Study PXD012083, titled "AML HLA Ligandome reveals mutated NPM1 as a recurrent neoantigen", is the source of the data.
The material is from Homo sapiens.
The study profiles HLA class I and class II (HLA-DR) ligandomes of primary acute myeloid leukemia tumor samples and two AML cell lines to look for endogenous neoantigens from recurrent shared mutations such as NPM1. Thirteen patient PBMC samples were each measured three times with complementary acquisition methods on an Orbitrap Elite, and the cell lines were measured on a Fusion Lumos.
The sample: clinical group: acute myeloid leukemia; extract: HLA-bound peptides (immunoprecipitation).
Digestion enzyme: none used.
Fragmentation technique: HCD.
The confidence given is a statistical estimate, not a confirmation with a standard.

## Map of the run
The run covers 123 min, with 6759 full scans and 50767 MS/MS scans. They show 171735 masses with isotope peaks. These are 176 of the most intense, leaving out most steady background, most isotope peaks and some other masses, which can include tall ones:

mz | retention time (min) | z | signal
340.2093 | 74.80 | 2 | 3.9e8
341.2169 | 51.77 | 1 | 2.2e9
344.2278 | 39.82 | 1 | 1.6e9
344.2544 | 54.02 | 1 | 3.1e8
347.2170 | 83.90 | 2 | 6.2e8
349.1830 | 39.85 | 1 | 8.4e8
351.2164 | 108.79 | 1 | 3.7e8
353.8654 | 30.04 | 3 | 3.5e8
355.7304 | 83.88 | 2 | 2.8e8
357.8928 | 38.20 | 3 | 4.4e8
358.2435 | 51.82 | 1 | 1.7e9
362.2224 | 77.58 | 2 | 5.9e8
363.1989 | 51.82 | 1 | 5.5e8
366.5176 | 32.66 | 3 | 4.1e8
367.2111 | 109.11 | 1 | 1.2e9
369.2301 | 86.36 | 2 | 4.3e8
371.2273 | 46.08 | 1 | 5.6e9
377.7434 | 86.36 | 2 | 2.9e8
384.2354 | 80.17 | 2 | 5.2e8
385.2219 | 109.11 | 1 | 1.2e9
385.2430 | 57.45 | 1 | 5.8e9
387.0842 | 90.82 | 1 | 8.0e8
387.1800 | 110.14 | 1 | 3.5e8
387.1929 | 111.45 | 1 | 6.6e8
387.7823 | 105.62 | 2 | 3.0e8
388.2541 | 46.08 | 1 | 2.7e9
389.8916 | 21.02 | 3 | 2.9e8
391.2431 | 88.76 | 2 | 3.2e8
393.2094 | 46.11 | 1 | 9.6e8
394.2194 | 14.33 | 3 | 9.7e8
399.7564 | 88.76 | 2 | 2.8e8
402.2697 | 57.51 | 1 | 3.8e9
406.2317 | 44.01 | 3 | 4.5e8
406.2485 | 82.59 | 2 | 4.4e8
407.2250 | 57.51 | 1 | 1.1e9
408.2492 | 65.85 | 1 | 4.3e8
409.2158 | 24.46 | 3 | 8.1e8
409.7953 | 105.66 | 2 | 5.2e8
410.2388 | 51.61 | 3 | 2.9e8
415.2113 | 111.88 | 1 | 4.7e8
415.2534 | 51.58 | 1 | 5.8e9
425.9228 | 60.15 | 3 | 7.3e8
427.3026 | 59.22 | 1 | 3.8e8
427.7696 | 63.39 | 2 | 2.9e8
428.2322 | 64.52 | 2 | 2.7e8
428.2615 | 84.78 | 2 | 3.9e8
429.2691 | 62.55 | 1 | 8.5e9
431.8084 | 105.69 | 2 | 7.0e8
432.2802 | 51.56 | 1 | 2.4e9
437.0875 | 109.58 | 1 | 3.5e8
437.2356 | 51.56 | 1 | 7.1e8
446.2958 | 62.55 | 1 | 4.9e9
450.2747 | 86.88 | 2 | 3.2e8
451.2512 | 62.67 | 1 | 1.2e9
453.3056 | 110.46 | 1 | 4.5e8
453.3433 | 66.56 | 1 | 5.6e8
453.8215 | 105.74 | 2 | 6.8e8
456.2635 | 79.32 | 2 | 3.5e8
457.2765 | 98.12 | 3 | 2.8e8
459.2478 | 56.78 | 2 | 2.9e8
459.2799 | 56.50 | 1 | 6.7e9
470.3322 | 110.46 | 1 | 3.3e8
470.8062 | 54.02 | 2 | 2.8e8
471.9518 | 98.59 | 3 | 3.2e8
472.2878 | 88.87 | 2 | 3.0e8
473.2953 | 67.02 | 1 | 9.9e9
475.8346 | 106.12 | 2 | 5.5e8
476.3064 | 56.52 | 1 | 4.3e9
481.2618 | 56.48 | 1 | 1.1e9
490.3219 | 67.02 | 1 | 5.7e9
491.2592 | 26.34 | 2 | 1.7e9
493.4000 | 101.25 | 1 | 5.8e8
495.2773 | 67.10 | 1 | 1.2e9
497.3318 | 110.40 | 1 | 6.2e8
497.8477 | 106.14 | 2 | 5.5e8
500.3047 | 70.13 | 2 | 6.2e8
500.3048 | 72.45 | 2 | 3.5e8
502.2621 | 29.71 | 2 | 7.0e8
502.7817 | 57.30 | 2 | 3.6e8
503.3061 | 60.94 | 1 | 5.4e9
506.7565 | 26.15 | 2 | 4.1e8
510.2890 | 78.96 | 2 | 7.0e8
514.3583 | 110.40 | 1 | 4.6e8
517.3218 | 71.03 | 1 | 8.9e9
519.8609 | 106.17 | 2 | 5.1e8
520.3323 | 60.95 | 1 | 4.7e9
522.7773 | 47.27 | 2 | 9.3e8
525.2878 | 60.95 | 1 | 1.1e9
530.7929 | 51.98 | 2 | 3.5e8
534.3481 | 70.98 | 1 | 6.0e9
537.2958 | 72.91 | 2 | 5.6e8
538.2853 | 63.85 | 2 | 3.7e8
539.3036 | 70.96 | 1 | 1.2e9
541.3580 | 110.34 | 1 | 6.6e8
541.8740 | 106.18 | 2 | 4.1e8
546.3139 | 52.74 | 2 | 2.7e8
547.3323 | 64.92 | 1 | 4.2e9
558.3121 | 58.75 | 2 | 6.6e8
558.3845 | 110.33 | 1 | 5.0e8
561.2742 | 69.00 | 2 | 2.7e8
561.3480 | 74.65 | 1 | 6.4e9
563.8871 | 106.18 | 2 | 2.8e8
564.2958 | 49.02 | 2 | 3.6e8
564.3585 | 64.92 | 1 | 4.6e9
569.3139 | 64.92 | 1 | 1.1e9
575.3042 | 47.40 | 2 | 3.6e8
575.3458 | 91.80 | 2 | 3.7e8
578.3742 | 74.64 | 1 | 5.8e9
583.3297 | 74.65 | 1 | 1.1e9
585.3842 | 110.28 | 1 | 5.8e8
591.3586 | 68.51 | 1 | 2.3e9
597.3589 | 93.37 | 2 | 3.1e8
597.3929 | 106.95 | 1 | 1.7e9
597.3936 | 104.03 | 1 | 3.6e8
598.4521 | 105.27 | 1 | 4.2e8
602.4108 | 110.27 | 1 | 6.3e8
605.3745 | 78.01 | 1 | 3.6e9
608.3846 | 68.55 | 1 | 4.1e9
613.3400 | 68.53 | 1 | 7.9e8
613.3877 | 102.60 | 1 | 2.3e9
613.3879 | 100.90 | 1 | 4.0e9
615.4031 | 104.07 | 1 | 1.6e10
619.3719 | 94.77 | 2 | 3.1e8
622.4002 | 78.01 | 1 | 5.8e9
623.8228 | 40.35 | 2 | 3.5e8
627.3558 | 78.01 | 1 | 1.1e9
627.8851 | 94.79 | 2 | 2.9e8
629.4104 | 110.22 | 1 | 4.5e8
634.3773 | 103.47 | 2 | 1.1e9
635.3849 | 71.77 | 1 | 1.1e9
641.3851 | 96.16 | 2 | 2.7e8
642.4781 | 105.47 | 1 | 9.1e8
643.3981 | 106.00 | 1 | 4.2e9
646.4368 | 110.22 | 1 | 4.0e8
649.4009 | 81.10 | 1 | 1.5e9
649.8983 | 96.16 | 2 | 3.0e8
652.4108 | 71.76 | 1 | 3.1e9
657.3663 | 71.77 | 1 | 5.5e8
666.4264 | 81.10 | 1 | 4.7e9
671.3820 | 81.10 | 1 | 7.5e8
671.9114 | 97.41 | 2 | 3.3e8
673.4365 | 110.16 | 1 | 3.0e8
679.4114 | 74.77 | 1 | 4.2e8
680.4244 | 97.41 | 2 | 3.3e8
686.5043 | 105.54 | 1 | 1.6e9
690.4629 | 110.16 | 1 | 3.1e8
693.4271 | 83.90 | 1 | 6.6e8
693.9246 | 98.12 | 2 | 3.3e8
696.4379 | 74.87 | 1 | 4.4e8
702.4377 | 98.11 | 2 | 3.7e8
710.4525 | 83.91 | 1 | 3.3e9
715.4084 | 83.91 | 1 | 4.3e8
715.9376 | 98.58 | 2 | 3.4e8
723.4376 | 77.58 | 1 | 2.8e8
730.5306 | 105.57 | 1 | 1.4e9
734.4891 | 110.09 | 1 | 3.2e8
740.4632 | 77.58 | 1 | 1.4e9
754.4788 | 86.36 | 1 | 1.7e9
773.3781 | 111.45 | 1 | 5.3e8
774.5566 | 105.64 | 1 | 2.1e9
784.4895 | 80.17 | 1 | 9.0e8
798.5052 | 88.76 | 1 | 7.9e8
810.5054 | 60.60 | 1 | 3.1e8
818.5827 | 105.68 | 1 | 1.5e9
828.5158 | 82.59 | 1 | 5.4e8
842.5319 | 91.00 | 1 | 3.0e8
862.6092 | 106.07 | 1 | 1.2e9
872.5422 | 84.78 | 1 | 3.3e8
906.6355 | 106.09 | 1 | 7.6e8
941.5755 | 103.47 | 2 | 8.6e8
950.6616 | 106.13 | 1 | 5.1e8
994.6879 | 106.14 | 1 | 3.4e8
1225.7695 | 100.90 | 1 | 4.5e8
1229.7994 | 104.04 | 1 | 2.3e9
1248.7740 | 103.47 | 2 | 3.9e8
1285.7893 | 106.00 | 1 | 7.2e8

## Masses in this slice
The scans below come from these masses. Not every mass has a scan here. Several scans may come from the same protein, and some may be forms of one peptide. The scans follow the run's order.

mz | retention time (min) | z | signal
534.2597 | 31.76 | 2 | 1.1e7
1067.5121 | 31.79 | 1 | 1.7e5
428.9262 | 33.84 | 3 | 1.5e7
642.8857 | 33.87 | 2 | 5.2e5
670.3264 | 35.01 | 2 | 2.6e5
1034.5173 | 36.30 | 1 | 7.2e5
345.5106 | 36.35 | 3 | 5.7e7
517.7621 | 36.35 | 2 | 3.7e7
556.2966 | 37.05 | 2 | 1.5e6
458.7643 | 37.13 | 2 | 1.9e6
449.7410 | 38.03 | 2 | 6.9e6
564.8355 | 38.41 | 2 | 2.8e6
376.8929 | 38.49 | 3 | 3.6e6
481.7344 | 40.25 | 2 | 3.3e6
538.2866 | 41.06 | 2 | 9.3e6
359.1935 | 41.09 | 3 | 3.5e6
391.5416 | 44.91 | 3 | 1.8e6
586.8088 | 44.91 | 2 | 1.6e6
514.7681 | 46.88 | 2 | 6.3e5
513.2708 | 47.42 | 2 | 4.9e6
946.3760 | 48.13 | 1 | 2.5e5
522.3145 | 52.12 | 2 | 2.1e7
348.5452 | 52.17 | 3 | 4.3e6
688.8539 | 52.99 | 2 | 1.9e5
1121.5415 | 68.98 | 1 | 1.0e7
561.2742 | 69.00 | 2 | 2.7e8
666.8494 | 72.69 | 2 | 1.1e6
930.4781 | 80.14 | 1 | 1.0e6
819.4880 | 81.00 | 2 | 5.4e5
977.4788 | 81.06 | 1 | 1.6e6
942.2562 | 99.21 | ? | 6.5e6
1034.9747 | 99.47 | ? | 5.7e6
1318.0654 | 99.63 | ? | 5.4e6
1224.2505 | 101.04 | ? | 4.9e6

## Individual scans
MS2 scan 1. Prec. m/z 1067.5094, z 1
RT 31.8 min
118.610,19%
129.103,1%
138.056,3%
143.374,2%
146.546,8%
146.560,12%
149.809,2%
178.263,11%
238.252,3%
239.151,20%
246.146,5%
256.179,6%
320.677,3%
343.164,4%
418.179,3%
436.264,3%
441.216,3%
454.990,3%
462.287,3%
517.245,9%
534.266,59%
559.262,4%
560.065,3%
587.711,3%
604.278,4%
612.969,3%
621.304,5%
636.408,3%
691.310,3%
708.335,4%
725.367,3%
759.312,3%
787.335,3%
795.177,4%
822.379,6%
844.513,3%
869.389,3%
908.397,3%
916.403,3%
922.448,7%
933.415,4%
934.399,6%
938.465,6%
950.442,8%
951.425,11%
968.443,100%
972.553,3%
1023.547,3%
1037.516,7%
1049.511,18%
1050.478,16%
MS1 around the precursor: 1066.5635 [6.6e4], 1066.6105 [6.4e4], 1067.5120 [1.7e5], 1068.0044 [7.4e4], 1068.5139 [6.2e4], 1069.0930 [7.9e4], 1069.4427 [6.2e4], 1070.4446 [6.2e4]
Proposed peptide: VRYDSSNQV
Match probability: 99%
Protein: Methyl-CpG-binding domain protein 3 (MBD3, O95983)
Marked peaks:
246.146 → y2
256.179 → b2
517.245 → b4-NH3
534.266 → b4
604.278 → b5-NH3
621.304 → b5
691.310 → b6-NH3
708.335 → b6
822.379 → b7
922.448 → a8
933.415 → b8-NH3
950.442 → b8
951.425 → y8-NH3
968.443 → y8
1049.511 → parent-H2O
1050.478 → parent-NH3

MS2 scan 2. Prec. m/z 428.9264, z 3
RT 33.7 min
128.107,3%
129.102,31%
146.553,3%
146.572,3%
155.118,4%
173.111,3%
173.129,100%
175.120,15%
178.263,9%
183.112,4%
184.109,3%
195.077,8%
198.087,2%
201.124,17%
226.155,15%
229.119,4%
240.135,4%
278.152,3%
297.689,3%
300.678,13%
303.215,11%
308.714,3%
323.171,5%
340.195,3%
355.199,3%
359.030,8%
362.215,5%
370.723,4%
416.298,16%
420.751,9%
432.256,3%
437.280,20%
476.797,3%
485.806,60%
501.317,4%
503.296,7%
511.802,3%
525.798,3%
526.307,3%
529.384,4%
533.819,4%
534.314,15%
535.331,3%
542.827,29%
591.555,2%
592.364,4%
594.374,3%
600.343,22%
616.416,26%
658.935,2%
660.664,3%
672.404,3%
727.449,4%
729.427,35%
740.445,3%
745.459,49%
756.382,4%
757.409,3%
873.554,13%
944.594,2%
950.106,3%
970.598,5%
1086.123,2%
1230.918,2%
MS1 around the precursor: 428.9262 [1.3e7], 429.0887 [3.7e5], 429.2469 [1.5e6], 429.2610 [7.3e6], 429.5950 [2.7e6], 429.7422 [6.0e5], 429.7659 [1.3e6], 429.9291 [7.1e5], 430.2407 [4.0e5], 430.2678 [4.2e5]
Proposed peptide: TVNPKESILKR
Match probability: 99%
Protein: Retinoblastoma-associated protein (RB1, P06400)
Marked peaks:
173.129 → a2
175.120 → y1
183.112 → b2-H2O
201.124 → b2
226.155 → internal PK
303.215 → y2
308.714 → y5^2
355.199 → internal PKE
416.298 → y3
437.280 → y7^2
476.797 → y8-H2O^2
485.806 → y8^2
529.384 → y4
533.819 → y9-H2O^2
534.314 → y9-NH3^2
542.827 → y9^2
592.364 → y10^2
616.416 → y5
727.449 → y6-H2O
745.459 → y6
756.382 → b7
873.554 → y7
970.598 → y8

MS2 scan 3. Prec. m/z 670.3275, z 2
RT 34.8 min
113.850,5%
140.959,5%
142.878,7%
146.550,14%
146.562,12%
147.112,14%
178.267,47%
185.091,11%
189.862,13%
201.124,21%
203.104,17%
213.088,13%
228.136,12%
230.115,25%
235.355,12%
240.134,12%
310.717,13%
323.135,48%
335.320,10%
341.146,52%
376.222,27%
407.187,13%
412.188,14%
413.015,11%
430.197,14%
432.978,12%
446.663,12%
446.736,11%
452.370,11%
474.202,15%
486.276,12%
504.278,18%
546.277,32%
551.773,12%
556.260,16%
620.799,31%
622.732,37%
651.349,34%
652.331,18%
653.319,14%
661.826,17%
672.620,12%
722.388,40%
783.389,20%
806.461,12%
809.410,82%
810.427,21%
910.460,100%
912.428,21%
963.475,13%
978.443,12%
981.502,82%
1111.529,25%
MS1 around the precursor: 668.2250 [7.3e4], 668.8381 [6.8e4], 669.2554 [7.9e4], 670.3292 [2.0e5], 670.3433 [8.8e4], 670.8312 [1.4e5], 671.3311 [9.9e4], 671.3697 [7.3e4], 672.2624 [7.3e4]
Proposed peptide: ETQATSAFQTQK
Match probability: 99%
Protein: Retinoblastoma-associated protein (RB1, P06400)
Marked peaks:
147.112 → y1
203.104 → a2
213.088 → b2-H2O
230.115 → internal TQ
341.146 → b3-H2O
376.222 → y3
412.188 → b4-H2O
430.197 → b4
446.736 → y8-H2O^2
486.276 → y4-H2O
504.278 → y4
546.277 → y10-H2O^2
651.349 → y5
661.826 → parent-NH3^2
722.388 → y6
809.410 → y7
910.460 → y8
963.475 → y9-H2O
981.502 → y9

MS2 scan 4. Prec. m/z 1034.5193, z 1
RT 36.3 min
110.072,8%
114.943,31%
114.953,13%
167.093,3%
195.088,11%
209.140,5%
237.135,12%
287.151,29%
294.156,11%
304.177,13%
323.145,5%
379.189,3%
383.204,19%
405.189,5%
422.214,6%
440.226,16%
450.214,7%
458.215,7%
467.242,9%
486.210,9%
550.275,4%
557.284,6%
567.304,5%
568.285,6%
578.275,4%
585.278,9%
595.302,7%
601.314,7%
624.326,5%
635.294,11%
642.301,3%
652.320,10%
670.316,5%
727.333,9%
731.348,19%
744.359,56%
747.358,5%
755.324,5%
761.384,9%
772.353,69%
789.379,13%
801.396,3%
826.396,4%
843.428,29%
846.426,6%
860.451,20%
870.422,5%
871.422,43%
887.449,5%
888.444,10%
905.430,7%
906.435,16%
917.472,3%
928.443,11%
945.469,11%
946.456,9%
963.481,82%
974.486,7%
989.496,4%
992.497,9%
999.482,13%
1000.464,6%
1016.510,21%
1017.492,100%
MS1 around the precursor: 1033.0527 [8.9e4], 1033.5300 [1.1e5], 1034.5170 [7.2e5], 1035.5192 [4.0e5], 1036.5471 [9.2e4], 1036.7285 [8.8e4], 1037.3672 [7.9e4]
Proposed peptide: FRYQGHVGA
Match probability: 99%
Protein: Proteasome subunit beta type-10 (PSMB10, P40306)
Marked peaks:
110.072 → H immonium
167.093 → internal GH-CO
195.088 → internal GH
209.140 → internal HV-CO
237.135 → internal HV
294.156 → internal GHV
304.177 → b2
323.145 → internal QGH
383.204 → y4
422.214 → internal QGHV
440.226 → y5
467.242 → b3
486.210 → internal YQGH
567.304 → a4
568.285 → y6
578.275 → b4-NH3
595.302 → b4
624.326 → a5
635.294 → b5-NH3
652.320 → b5
731.348 → y7
761.384 → a6
772.353 → b6-NH3
789.379 → b6
860.451 → a7
871.422 → b7-NH3
887.449 → y8
888.444 → b7
917.472 → a8
928.443 → b8-NH3
945.469 → b8
1016.510 → parent-H2O
1017.492 → parent-NH3

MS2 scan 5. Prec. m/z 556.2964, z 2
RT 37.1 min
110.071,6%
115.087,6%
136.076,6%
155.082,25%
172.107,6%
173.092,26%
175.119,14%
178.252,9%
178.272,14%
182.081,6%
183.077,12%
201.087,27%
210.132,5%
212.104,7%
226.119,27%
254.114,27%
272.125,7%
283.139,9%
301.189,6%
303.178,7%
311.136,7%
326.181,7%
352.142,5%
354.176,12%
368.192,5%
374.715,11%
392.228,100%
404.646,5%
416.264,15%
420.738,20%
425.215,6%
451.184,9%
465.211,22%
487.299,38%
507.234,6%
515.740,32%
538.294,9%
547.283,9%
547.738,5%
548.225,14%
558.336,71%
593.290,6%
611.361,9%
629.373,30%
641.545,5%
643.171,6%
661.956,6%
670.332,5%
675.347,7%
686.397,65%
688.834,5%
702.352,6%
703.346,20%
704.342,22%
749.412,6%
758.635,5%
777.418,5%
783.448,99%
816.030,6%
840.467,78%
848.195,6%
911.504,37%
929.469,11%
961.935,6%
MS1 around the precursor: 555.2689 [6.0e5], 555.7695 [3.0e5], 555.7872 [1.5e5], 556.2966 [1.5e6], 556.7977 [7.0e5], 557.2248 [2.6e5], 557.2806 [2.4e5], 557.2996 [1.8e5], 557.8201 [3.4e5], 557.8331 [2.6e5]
Proposed peptide: EAAGPGAAALQR
Match probability: 99%
Protein: BTB/POZ domain-containing protein 2 (BTBD2, Q9BX70)
Marked peaks:
155.082 → internal GP
173.092 → a2
175.119 → y1
183.077 → b2-H2O
201.087 → b2
212.104 → internal GPG
226.119 → internal AGP
254.114 → b3-H2O
272.125 → b3
283.139 → internal AGPG
303.178 → y2
311.136 → b4-H2O
368.192 → internal PGAAA
392.228 → y8^2
416.264 → y3
420.738 → y9^2
465.211 → b6-H2O
487.299 → y4
558.336 → y5
629.373 → y6
686.397 → y7
783.448 → y8
840.467 → y9
911.504 → y10

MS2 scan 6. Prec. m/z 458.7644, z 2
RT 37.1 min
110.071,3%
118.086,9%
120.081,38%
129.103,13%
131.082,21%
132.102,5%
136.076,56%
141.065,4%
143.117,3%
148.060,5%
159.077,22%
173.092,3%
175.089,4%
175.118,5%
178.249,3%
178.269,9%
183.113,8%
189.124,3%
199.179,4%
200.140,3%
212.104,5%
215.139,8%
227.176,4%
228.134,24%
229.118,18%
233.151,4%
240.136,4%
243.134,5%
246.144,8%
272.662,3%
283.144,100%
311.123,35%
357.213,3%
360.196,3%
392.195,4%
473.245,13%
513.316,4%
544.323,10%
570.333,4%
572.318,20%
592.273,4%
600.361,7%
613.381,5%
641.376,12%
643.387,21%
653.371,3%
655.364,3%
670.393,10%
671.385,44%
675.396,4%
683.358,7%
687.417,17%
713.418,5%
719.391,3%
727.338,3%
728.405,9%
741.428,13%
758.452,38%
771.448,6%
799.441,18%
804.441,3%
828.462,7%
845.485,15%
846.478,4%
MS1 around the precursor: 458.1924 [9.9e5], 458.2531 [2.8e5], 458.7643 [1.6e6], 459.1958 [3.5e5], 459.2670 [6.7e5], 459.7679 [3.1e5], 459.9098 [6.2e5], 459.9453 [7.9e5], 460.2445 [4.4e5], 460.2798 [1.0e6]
Proposed peptide: ASASRVVQV
Match probability: 99%
Protein: Alpha-ketoglutarate dehydrogenase component 4 (KGD4, P82909)
Marked peaks:
118.086 → y1
131.082 → a2
141.065 → b2-H2O
159.077 → b2
212.104 → b3-H2O
228.134 → y2-H2O
229.118 → y2-NH3
246.144 → y2
473.245 → b5
544.323 → a6
572.318 → b6
643.387 → a7
653.371 → b7-H2O
670.393 → y6-NH3
671.385 → b7
687.417 → y6
741.428 → y7-NH3
758.452 → y7
771.448 → a8
799.441 → b8
828.462 → y8-NH3
845.485 → y8

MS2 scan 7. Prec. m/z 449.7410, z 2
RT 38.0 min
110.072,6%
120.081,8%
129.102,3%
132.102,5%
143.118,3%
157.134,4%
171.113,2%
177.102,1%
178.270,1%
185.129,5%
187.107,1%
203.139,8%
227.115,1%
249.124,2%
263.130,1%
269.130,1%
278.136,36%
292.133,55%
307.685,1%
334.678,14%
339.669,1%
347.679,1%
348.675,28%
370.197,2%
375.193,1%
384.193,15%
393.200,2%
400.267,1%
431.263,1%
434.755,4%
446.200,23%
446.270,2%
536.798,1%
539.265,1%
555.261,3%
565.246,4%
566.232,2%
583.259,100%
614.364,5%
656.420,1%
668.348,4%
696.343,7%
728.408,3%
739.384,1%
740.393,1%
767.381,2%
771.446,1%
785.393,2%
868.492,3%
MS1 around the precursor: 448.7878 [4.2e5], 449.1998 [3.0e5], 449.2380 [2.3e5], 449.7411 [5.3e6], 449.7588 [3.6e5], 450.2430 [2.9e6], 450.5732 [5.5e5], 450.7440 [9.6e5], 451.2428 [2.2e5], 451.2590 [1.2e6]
Proposed peptide: SRSDHLAL
Match probability: 95%
Protein: Krueppel-like factor 6 (KLF6, Q99612) (or a close relative)
Marked peaks:
110.072 → H immonium
132.102 → y1
185.129 → y2-H2O
203.139 → y2
227.115 → b2-NH3
292.133 → b5^2
339.669 → b6-H2O^2
348.675 → b6^2
384.193 → b7^2
446.200 → b4
555.261 → a5
565.246 → b5-H2O
566.232 → b5-NH3
583.259 → b5
668.348 → a6
696.343 → b6
739.384 → a7
767.381 → b7

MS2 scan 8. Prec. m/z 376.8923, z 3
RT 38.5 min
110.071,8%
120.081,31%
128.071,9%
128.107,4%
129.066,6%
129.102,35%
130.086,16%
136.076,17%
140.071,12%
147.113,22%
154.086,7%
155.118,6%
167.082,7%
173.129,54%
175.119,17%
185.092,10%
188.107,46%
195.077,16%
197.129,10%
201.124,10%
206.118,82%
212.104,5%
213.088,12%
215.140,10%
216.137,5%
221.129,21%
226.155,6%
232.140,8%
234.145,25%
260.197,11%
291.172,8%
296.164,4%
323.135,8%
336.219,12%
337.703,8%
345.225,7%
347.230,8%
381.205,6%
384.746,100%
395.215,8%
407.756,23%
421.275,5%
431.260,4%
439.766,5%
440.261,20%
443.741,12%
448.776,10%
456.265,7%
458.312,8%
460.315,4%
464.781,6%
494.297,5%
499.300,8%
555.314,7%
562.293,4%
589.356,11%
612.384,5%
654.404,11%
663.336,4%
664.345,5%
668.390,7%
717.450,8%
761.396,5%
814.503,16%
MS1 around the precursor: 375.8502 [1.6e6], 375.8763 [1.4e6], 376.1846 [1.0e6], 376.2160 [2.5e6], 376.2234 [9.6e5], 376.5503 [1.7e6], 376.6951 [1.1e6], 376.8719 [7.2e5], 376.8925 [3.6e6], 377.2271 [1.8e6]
Relative to scan 2, the neutral mass is about 156.10 Da lighter. Shared peaks include that scan's b2. Moved by the same mass: that scan's y2 to 147.113 (y1 here), y3 to 260.197 (y2 here), y5 to 460.315 (y4 here), y6 to 589.356 (y5 here), y7 to 717.450 (y6 here).
Proposed peptide: TVNPKESILK
Match probability: 99%
Protein: Retinoblastoma-associated protein (RB1, P06400)
Marked peaks:
129.102 → y1-H2O
130.086 → y1-NH3
147.113 → y1
173.129 → a2
201.124 → b2
260.197 → y2
407.756 → y7^2
456.265 → y8-NH3^2
460.315 → y4
464.781 → y8^2
555.314 → internal PKESI
589.356 → y5
717.450 → y6
814.503 → y7

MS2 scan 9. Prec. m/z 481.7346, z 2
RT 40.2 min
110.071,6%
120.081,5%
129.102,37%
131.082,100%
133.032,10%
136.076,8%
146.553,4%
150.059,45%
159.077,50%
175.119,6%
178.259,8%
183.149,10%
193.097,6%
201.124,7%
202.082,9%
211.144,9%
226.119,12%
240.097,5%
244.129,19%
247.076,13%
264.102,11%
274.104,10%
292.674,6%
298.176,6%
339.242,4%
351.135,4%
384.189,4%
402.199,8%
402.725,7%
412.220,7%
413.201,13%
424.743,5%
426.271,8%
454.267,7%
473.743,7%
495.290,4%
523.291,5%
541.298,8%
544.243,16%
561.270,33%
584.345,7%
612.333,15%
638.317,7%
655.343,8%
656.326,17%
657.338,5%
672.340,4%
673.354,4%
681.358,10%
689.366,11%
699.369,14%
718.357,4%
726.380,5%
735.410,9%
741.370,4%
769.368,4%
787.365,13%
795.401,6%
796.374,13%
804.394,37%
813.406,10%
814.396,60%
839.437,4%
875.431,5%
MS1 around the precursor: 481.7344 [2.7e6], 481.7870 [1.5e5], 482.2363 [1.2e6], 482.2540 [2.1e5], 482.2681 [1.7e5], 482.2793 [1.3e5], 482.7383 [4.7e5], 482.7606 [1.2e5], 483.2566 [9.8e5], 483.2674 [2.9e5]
Proposed peptide: SADKPLSNM
Match probability: 99%
Protein: Poly [ADP-ribose] polymerase 1 (PARP1, P09874)
Marked peaks:
131.082 → a2
150.059 → y1
159.077 → b2
183.149 → internal PL-CO
201.124 → internal LS
202.082 → internal SN
211.144 → internal PL
244.129 → internal DK
247.076 → y2-NH3
264.102 → y2
274.104 → b3
298.176 → internal PLS
339.242 → internal KPL
351.135 → y3
384.189 → b4-H2O
402.199 → b4
412.220 → internal ADKP
426.271 → internal KPLS
454.267 → internal DKPL
544.243 → y5-NH3
561.270 → y5
584.345 → a6
612.333 → b6
672.340 → y6-NH3
681.358 → b7-H2O
689.366 → y6
699.369 → b7
787.365 → y7-NH3
795.401 → b8-H2O
804.394 → y7
813.406 → b8
875.431 → y8

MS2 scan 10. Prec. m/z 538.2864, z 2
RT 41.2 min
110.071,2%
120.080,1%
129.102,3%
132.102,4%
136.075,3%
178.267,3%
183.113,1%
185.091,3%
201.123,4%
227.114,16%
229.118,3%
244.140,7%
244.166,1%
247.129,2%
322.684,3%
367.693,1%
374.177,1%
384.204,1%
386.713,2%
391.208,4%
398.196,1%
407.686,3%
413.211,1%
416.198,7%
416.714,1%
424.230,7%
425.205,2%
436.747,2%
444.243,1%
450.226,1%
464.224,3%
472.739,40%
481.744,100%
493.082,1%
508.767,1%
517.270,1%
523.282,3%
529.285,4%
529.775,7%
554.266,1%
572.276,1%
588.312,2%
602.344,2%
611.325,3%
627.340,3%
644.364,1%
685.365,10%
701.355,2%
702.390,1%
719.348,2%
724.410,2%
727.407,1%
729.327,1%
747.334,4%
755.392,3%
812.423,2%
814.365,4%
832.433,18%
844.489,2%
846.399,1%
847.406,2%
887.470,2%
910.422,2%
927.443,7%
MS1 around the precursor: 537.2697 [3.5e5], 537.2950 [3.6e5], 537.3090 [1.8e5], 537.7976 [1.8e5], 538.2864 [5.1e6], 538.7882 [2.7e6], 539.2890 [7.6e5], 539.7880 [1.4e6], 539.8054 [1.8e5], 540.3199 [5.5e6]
Proposed peptide: SRFPRQGDL
Match probability: 99%
Protein: Zinc finger protein 234 (ZNF234, Q14588)
Marked peaks:
120.080 → F immonium
132.102 → y1
227.114 → b2-NH3
229.118 → y2-H2O
244.140 → b2
247.129 → y2
322.684 → b5^2
374.177 → b3-NH3
386.713 → b6^2
391.208 → b3
416.714 → y7^2
464.224 → b8-NH3^2
472.739 → b8^2
529.285 → parent-H2O^2
529.775 → parent-NH3^2
554.266 → internal PRQGD
588.312 → y5
627.340 → b5-NH3
644.364 → b5
685.365 → y6
755.392 → b6-NH3
812.423 → b7-NH3
832.433 → y7
927.443 → b8-NH3

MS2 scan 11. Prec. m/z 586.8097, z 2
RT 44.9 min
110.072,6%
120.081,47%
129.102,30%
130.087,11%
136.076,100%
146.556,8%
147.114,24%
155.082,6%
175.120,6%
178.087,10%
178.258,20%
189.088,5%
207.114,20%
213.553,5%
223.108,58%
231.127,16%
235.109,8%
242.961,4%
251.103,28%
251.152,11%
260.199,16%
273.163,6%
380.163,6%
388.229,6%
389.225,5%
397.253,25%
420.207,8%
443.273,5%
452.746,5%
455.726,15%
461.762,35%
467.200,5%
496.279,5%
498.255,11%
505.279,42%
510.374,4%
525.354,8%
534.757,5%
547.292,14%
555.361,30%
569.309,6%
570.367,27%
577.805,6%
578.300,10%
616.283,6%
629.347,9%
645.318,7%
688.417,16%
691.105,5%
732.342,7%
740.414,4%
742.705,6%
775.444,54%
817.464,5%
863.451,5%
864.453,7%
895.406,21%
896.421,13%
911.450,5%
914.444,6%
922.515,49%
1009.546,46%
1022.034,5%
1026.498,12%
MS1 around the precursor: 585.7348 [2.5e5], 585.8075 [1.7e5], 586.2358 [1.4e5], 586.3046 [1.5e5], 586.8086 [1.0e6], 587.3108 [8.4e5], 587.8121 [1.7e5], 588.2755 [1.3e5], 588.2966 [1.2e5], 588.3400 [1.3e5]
Proposed peptide: YSFSYKHLK
Match probability: 99%
Protein: ATP synthase F(0) complex subunit f, mitochondrial (ATP5MF, P56134)
Marked peaks:
110.072 → H immonium
120.081 → F immonium
129.102 → y1-H2O
130.087 → y1-NH3
136.076 → Y immonium
147.114 → y1
207.114 → internal SF-CO
223.108 → a2
235.109 → internal SF
251.103 → b2
251.152 → internal HL
260.199 → y2
380.163 → b3-H2O
388.229 → y6^2
397.253 → y3
461.762 → y7^2
467.200 → b4-H2O
496.279 → y8-H2O^2
505.279 → y8^2
525.354 → y4
577.805 → parent-H2O^2
578.300 → parent-NH3^2
688.417 → y5
775.444 → y6
895.406 → b7-H2O
922.515 → y7
1009.546 → y8
1026.498 → b8

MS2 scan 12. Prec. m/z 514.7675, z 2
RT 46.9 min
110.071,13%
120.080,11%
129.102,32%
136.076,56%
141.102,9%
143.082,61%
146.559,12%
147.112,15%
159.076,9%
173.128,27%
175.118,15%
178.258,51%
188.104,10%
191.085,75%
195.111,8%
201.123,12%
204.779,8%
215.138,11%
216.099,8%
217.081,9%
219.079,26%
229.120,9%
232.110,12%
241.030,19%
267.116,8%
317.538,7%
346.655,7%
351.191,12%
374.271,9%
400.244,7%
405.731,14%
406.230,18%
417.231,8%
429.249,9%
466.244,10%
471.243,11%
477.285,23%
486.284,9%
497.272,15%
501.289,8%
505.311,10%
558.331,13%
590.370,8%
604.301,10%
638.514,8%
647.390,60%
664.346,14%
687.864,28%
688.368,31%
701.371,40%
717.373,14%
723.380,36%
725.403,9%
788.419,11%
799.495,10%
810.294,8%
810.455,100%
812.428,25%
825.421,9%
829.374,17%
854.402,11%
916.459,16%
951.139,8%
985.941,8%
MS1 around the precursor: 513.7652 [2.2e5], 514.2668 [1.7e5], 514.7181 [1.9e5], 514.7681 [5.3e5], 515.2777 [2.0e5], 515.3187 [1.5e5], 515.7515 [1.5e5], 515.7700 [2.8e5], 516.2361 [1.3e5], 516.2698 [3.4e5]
Proposed peptide: SMYGICKVK
Match probability: 99%
Protein: Retinoblastoma-associated protein (RB1, P06400)
Marked peaks:
129.102 → y1-H2O
136.076 → Y immonium
147.112 → y1
191.085 → a2
219.079 → b2
374.271 → y3
405.731 → y7^2
471.243 → y8^2
477.285 → y4
590.370 → y5
647.390 → y6
810.455 → y7

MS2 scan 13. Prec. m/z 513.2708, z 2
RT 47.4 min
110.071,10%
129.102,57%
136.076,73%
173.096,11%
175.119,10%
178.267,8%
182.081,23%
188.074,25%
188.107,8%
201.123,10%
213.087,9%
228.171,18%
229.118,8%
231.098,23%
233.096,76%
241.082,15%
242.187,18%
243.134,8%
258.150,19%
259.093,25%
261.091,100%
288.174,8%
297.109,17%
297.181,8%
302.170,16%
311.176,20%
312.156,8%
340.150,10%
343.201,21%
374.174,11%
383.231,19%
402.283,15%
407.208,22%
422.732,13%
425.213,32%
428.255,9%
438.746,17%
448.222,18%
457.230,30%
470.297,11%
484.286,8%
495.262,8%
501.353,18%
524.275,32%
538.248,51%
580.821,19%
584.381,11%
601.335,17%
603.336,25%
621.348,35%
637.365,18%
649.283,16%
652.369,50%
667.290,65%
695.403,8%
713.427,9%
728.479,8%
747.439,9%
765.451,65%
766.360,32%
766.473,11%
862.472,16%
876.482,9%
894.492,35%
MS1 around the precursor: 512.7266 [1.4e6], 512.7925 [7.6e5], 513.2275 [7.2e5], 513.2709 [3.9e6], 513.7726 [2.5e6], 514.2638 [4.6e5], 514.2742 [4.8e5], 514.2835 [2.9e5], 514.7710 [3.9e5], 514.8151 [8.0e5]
Proposed peptide: MEIKVKDY
Match probability: 99%
Protein: StAR-related lipid transfer protein 7, mitochondrial (STARD7, Q9NQZ5)
Marked peaks:
136.076 → Y immonium
182.081 → y1
233.096 → a2
261.091 → b2
297.109 → y2
343.201 → internal VKD
374.174 → b3
383.231 → y6^2
422.732 → b7^2
438.746 → y7-H2O^2
470.297 → internal EIKV
524.275 → y4
601.335 → b5
652.369 → y5
747.439 → y6-H2O
765.451 → y6
876.482 → y7-H2O
894.492 → y7

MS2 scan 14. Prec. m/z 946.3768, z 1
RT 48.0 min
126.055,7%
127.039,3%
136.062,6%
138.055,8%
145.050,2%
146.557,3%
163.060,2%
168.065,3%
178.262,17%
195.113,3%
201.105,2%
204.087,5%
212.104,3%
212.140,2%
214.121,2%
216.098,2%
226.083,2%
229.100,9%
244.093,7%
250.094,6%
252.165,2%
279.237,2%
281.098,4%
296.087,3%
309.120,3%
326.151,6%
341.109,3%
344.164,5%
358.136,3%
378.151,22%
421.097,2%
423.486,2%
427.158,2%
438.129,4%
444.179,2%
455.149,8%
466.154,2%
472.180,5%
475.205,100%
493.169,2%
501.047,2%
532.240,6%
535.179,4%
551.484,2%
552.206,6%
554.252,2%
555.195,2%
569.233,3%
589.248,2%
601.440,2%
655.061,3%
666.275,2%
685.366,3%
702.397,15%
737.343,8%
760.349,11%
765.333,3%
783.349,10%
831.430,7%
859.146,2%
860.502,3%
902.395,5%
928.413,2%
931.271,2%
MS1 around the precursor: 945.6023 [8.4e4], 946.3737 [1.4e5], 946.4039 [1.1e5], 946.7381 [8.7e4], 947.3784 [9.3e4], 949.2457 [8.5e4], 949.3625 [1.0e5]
Proposed peptide: NENNPPMM
Match probability: 99%
Protein: E3 ubiquitin-protein transferase MAEA (MAEA, Q7L5Y9)
Marked peaks:
195.113 → internal PP
201.105 → internal PM-CO
212.104 → internal NP
216.098 → a2
229.100 → internal PM
244.093 → b2
281.098 → y2
326.151 → internal PPM
358.136 → b3
378.151 → y3
455.149 → b4-NH3
472.180 → b4
475.205 → y4
552.206 → b5-NH3
569.233 → b5
589.248 → y5

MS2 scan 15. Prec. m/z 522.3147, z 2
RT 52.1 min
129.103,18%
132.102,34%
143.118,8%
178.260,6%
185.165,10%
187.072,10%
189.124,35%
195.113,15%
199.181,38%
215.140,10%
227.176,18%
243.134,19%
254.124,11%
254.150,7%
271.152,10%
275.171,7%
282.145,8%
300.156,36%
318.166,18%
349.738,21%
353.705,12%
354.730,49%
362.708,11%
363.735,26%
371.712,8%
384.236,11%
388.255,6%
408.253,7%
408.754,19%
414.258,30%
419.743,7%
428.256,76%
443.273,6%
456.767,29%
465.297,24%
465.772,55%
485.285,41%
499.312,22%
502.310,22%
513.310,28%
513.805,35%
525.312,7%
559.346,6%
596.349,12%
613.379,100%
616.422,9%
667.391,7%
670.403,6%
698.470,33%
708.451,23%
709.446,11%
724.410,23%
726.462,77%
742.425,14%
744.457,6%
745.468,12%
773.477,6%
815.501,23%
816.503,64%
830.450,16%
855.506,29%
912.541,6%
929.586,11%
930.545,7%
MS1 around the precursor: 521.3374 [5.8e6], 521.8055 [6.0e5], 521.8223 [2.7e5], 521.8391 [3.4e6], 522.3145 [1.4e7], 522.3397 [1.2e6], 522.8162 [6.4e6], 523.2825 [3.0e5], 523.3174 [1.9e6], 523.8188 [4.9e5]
Proposed peptide: NRLTKIEGL
Match probability: 99%
Protein: Protein phosphatase 1 regulatory subunit 7 (PPP1R7, Q15435)
Marked peaks:
132.102 → y1
187.072 → internal EG
189.124 → y2
215.140 → internal LT
243.134 → internal IE
254.124 → b2-NH3
271.152 → b2
300.156 → y3-H2O
318.166 → y3
354.730 → b6-H2O^2
363.735 → b6^2
384.236 → b3
419.743 → b7-NH3^2
428.256 → b7^2
456.767 → b8^2
465.297 → y8^2
485.285 → b4
513.310 → parent-H2O^2
513.805 → parent-NH3^2
559.346 → y5
596.349 → b5-NH3
613.379 → b5
698.470 → a6
708.451 → b6-H2O
726.462 → b6
773.477 → y7
855.506 → b7
929.586 → y8
Another precursor seems to contribute: LLAEKVLAGK/2 at m/z 521.34, with b2 227.176, y3 275.171, y4 388.255, y7 744.457, y8 815.501

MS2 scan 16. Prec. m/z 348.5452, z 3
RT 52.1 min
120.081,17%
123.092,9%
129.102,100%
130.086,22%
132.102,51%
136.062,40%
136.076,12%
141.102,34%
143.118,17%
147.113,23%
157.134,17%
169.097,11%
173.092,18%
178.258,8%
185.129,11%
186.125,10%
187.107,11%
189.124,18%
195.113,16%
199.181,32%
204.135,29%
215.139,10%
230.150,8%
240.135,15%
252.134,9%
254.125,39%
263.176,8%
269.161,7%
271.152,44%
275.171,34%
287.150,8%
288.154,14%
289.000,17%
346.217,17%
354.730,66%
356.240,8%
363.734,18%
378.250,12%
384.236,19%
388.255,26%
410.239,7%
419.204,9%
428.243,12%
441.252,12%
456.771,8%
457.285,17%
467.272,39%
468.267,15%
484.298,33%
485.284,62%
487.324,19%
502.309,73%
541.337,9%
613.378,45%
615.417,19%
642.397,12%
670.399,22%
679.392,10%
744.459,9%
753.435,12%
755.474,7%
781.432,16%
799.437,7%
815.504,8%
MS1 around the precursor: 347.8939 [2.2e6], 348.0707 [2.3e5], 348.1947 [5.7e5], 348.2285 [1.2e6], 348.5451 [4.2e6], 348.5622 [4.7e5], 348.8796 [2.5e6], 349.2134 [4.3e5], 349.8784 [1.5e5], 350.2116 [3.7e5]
Same neutral mass as scan 15, in a different charge state and at about the same time. Recurring here: that scan's b2, b3, b4, b5, b6^2, b8^2, y1 and y2.
Proposed peptide: NRLTKIEGL
Match probability: 99%
Protein: Protein phosphatase 1 regulatory subunit 7 (PPP1R7, Q15435)
Marked peaks:
132.102 → y1
189.124 → y2
254.125 → b2-NH3
271.152 → b2
354.730 → b6-H2O^2
356.240 → a3
363.734 → b6^2
384.236 → b3
456.771 → b8^2
467.272 → b4-H2O
485.284 → b4
541.337 → y5-H2O
613.378 → b5
755.474 → y7-H2O
Another precursor seems to contribute: LLAEKVLAGK/3 at m/z 347.89, with y1 147.113, y2 204.135, y3 275.171, y4 388.255, y5 487.324, y6 615.417, y7 744.459, y8 815.504

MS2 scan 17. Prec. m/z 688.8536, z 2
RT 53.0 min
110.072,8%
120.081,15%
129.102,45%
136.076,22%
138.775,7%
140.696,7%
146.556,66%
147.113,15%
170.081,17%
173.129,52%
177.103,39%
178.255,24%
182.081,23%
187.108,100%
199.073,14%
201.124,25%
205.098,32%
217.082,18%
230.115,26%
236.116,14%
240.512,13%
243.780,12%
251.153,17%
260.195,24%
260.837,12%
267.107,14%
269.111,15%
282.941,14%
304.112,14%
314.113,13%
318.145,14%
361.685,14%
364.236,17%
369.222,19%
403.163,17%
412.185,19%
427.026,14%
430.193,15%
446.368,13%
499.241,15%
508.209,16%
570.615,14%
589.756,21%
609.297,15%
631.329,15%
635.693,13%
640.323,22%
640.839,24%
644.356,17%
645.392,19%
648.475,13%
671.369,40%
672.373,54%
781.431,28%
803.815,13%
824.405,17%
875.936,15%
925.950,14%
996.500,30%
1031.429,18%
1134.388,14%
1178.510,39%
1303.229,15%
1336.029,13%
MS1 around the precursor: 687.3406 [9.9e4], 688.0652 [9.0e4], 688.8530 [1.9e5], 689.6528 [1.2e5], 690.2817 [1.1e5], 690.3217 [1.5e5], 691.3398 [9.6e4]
Proposed peptide: no peptide assigned

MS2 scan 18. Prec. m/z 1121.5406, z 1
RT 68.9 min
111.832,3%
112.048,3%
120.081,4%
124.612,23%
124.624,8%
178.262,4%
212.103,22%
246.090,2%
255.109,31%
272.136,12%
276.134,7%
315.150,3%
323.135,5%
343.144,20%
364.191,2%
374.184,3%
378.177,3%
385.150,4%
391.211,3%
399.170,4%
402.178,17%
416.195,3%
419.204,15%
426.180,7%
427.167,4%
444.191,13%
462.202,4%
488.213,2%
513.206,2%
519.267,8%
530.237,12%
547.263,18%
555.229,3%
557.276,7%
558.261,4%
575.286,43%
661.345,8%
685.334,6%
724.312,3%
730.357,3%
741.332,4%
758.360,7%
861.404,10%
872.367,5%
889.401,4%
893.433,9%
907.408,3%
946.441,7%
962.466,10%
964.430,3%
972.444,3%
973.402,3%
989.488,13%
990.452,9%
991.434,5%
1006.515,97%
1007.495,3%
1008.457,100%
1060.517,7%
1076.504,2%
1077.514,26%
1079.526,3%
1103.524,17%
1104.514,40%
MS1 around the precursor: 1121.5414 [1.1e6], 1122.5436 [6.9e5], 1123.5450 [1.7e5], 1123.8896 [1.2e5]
Proposed peptide: DRFQPNMTL
Match probability: 99%
Protein: Proteasome subunit beta type-10 (PSMB10, P40306)
Marked peaks:
120.081 → F immonium
212.103 → internal PN
246.090 → internal NM
272.136 → b2
276.134 → internal FQ
343.144 → internal PNM
364.191 → y3
391.211 → a3
419.204 → b3
444.191 → internal PNMT
519.267 → a4
530.237 → b4-NH3
547.263 → b4
557.276 → y5-H2O
558.261 → y5-NH3
575.286 → y5
685.334 → y6-H2O
741.332 → b6-NH3
758.360 → b6
861.404 → a7
872.367 → b7-NH3
889.401 → b7
972.444 → b8-H2O
989.488 → y8-NH3
990.452 → b8
1006.515 → y8
1103.524 → parent-H2O
1104.514 → parent-NH3

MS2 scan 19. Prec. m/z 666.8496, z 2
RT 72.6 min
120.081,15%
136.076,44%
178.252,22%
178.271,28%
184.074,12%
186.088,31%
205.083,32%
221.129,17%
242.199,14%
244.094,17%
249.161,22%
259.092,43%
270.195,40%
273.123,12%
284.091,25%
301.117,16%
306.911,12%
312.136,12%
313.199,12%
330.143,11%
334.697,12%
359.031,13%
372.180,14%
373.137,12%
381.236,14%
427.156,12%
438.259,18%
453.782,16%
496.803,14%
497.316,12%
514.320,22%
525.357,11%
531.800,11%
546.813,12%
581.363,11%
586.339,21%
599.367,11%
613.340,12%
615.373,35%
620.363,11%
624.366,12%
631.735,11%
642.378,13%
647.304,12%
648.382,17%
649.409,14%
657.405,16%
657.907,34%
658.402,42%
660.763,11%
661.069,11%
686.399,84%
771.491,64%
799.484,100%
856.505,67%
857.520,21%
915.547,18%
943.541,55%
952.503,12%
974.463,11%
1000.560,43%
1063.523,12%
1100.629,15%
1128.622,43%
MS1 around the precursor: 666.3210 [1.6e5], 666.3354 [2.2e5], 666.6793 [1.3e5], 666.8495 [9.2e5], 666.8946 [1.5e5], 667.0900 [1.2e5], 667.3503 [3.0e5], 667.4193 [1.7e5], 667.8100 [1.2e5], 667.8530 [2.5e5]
Proposed peptide: RLPFTALGSGQDA
Match probability: 99%
Protein: Proteasome subunit beta type-10 (PSMB10, P40306)
Marked peaks:
120.081 → F immonium
186.088 → internal GQ
205.083 → y2
242.199 → a2
244.094 → internal QD
270.195 → b2
273.123 → internal SGQ
301.117 → internal GQD
330.143 → internal GSGQ
334.697 → b6-H2O^2
373.137 → y4-NH3
514.320 → b4
615.373 → b5
647.304 → y7
686.399 → b6
771.491 → a7
799.484 → b7
856.505 → b8
915.547 → a9
943.541 → b9
1000.560 → b10
1063.523 → y11
1100.629 → a11
1128.622 → b11

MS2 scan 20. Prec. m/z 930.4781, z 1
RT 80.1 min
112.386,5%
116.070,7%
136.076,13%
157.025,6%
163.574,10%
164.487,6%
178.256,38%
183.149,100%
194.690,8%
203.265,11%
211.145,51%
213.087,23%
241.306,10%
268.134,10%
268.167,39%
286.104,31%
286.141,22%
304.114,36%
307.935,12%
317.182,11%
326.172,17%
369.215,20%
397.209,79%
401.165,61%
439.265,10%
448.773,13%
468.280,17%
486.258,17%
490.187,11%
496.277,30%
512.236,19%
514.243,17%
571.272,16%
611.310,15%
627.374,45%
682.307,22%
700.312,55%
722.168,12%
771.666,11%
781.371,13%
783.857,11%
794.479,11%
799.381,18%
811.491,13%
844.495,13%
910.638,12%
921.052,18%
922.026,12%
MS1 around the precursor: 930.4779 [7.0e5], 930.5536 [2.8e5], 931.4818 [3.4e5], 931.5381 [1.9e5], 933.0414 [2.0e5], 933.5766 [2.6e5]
Proposed peptide: TSDPIGEVL
Match probability: 99%
Protein: Krueppel-like factor 6 (KLF6, Q99612)
Marked peaks:
268.167 → internal PIG
286.141 → internal GEV
304.114 → b3
326.172 → internal DPI
397.209 → internal PIGE
401.165 → b4
486.258 → a5
496.277 → internal PIGEV
514.243 → b5
571.272 → b6
627.374 → y6
682.307 → b7-H2O
700.312 → b7
781.371 → b8-H2O
799.381 → b8

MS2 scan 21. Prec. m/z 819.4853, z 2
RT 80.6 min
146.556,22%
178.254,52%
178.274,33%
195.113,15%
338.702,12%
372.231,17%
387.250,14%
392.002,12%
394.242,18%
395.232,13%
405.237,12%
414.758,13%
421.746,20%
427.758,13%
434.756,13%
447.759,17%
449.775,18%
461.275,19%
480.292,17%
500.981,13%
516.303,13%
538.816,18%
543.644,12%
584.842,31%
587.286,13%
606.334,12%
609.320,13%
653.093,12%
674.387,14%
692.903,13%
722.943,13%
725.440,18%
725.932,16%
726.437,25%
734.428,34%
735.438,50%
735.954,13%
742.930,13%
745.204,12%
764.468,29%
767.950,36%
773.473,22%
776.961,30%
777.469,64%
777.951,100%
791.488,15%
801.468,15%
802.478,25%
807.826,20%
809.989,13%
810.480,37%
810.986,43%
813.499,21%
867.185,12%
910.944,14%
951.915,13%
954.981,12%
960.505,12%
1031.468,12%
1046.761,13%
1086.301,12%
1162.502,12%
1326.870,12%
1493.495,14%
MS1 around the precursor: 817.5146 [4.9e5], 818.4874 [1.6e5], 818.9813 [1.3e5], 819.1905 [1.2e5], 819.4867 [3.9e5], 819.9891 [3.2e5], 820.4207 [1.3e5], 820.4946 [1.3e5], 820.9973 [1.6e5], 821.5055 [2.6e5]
Proposed peptide: unknown

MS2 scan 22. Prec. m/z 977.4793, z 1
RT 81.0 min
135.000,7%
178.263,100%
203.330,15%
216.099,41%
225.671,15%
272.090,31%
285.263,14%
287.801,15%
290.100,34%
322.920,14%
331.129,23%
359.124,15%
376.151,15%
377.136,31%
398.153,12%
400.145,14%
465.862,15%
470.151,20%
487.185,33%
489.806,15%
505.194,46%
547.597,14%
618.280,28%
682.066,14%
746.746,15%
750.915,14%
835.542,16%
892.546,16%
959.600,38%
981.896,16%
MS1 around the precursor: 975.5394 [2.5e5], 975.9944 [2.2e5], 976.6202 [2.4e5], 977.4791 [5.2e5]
Proposed peptide: SSDSQILDL
Match probability: 85%
Protein: Poly [ADP-ribose] polymerase 1 (PARP1, P09874)
Marked peaks:
290.100 → b3
359.124 → b4-H2O
377.136 → b4
487.185 → b5-H2O
505.194 → b5
618.280 → b6

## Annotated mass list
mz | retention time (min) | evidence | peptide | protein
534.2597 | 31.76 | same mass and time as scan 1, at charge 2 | VRYDSSNQV | MBD3
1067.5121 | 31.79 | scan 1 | VRYDSSNQV | MBD3
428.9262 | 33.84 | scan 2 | TVNPKESILKR | RB1
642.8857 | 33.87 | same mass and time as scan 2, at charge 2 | TVNPKESILKR | RB1
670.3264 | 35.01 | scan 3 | ETQATSAFQTQK | RB1
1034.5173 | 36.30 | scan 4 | FRYQGHVGA | PSMB10
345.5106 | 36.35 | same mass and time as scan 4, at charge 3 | FRYQGHVGA | PSMB10
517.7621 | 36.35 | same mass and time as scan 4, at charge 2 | FRYQGHVGA | PSMB10
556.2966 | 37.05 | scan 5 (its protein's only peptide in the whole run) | EAAGPGAAALQR | BTBD2 (rests on one peptide)
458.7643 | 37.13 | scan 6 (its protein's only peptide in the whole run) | ASASRVVQV | KGD4 (rests on one peptide)
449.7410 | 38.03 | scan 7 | SRSDHLAL | KLF6 (or a close relative)
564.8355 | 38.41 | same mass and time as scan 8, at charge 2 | TVNPKESILK | RB1
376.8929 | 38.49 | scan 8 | TVNPKESILK | RB1
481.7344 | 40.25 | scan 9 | SADKPLSNM | PARP1
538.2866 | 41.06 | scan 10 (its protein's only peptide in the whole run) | SRFPRQGDL | ZNF234 (rests on one peptide)
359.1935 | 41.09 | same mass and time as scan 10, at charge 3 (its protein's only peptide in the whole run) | SRFPRQGDL | ZNF234 (rests on one peptide)
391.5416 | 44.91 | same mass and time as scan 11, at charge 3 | YSFSYKHLK | ATP5MF
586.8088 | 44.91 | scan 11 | YSFSYKHLK | ATP5MF
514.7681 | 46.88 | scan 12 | SMYGICKVK | RB1
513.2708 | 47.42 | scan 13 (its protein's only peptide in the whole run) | MEIKVKDY | STARD7 (rests on one peptide)
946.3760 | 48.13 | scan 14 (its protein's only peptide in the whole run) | NENNPPMM | MAEA (rests on one peptide)
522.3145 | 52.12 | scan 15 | NRLTKIEGL | PPP1R7
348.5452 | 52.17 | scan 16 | NRLTKIEGL | PPP1R7
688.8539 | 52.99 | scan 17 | unlabelled | -
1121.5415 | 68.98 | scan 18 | DRFQPNMTL | PSMB10
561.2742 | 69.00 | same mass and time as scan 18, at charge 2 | DRFQPNMTL | PSMB10
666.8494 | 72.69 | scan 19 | RLPFTALGSGQDA | PSMB10
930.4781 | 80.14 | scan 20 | TSDPIGEVL | KLF6
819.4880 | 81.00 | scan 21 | unlabelled | -
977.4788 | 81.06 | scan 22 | SSDSQILDL | PARP1
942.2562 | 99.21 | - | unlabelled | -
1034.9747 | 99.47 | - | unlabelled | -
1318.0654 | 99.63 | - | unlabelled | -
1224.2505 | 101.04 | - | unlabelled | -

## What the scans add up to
- Scans 2, 3, 8 and 12: 4 peptides of Retinoblastoma-associated protein (RB1, P06400). These scans cover residues 408-418, 629-640 and 707-715 of its 928 residues.
- Scans 4, 18 and 19: 3 peptides of Proteasome subunit beta type-10 (PSMB10, P40306). These scans cover residues 127-135, 160-172 and 179-187 of its 273 residues.
- Scans 7 and 20: 2 peptides of Krueppel-like factor 6 (KLF6, Q99612). These scans cover residues 126-134 and 270-277 of its 283 residues. 1 of the peptides could also come from a close relative.
- Scans 9 and 22: 2 peptides of Poly [ADP-ribose] polymerase 1 (PARP1, P09874). These scans cover residues 385-393 and 724-732 of its 1014 residues.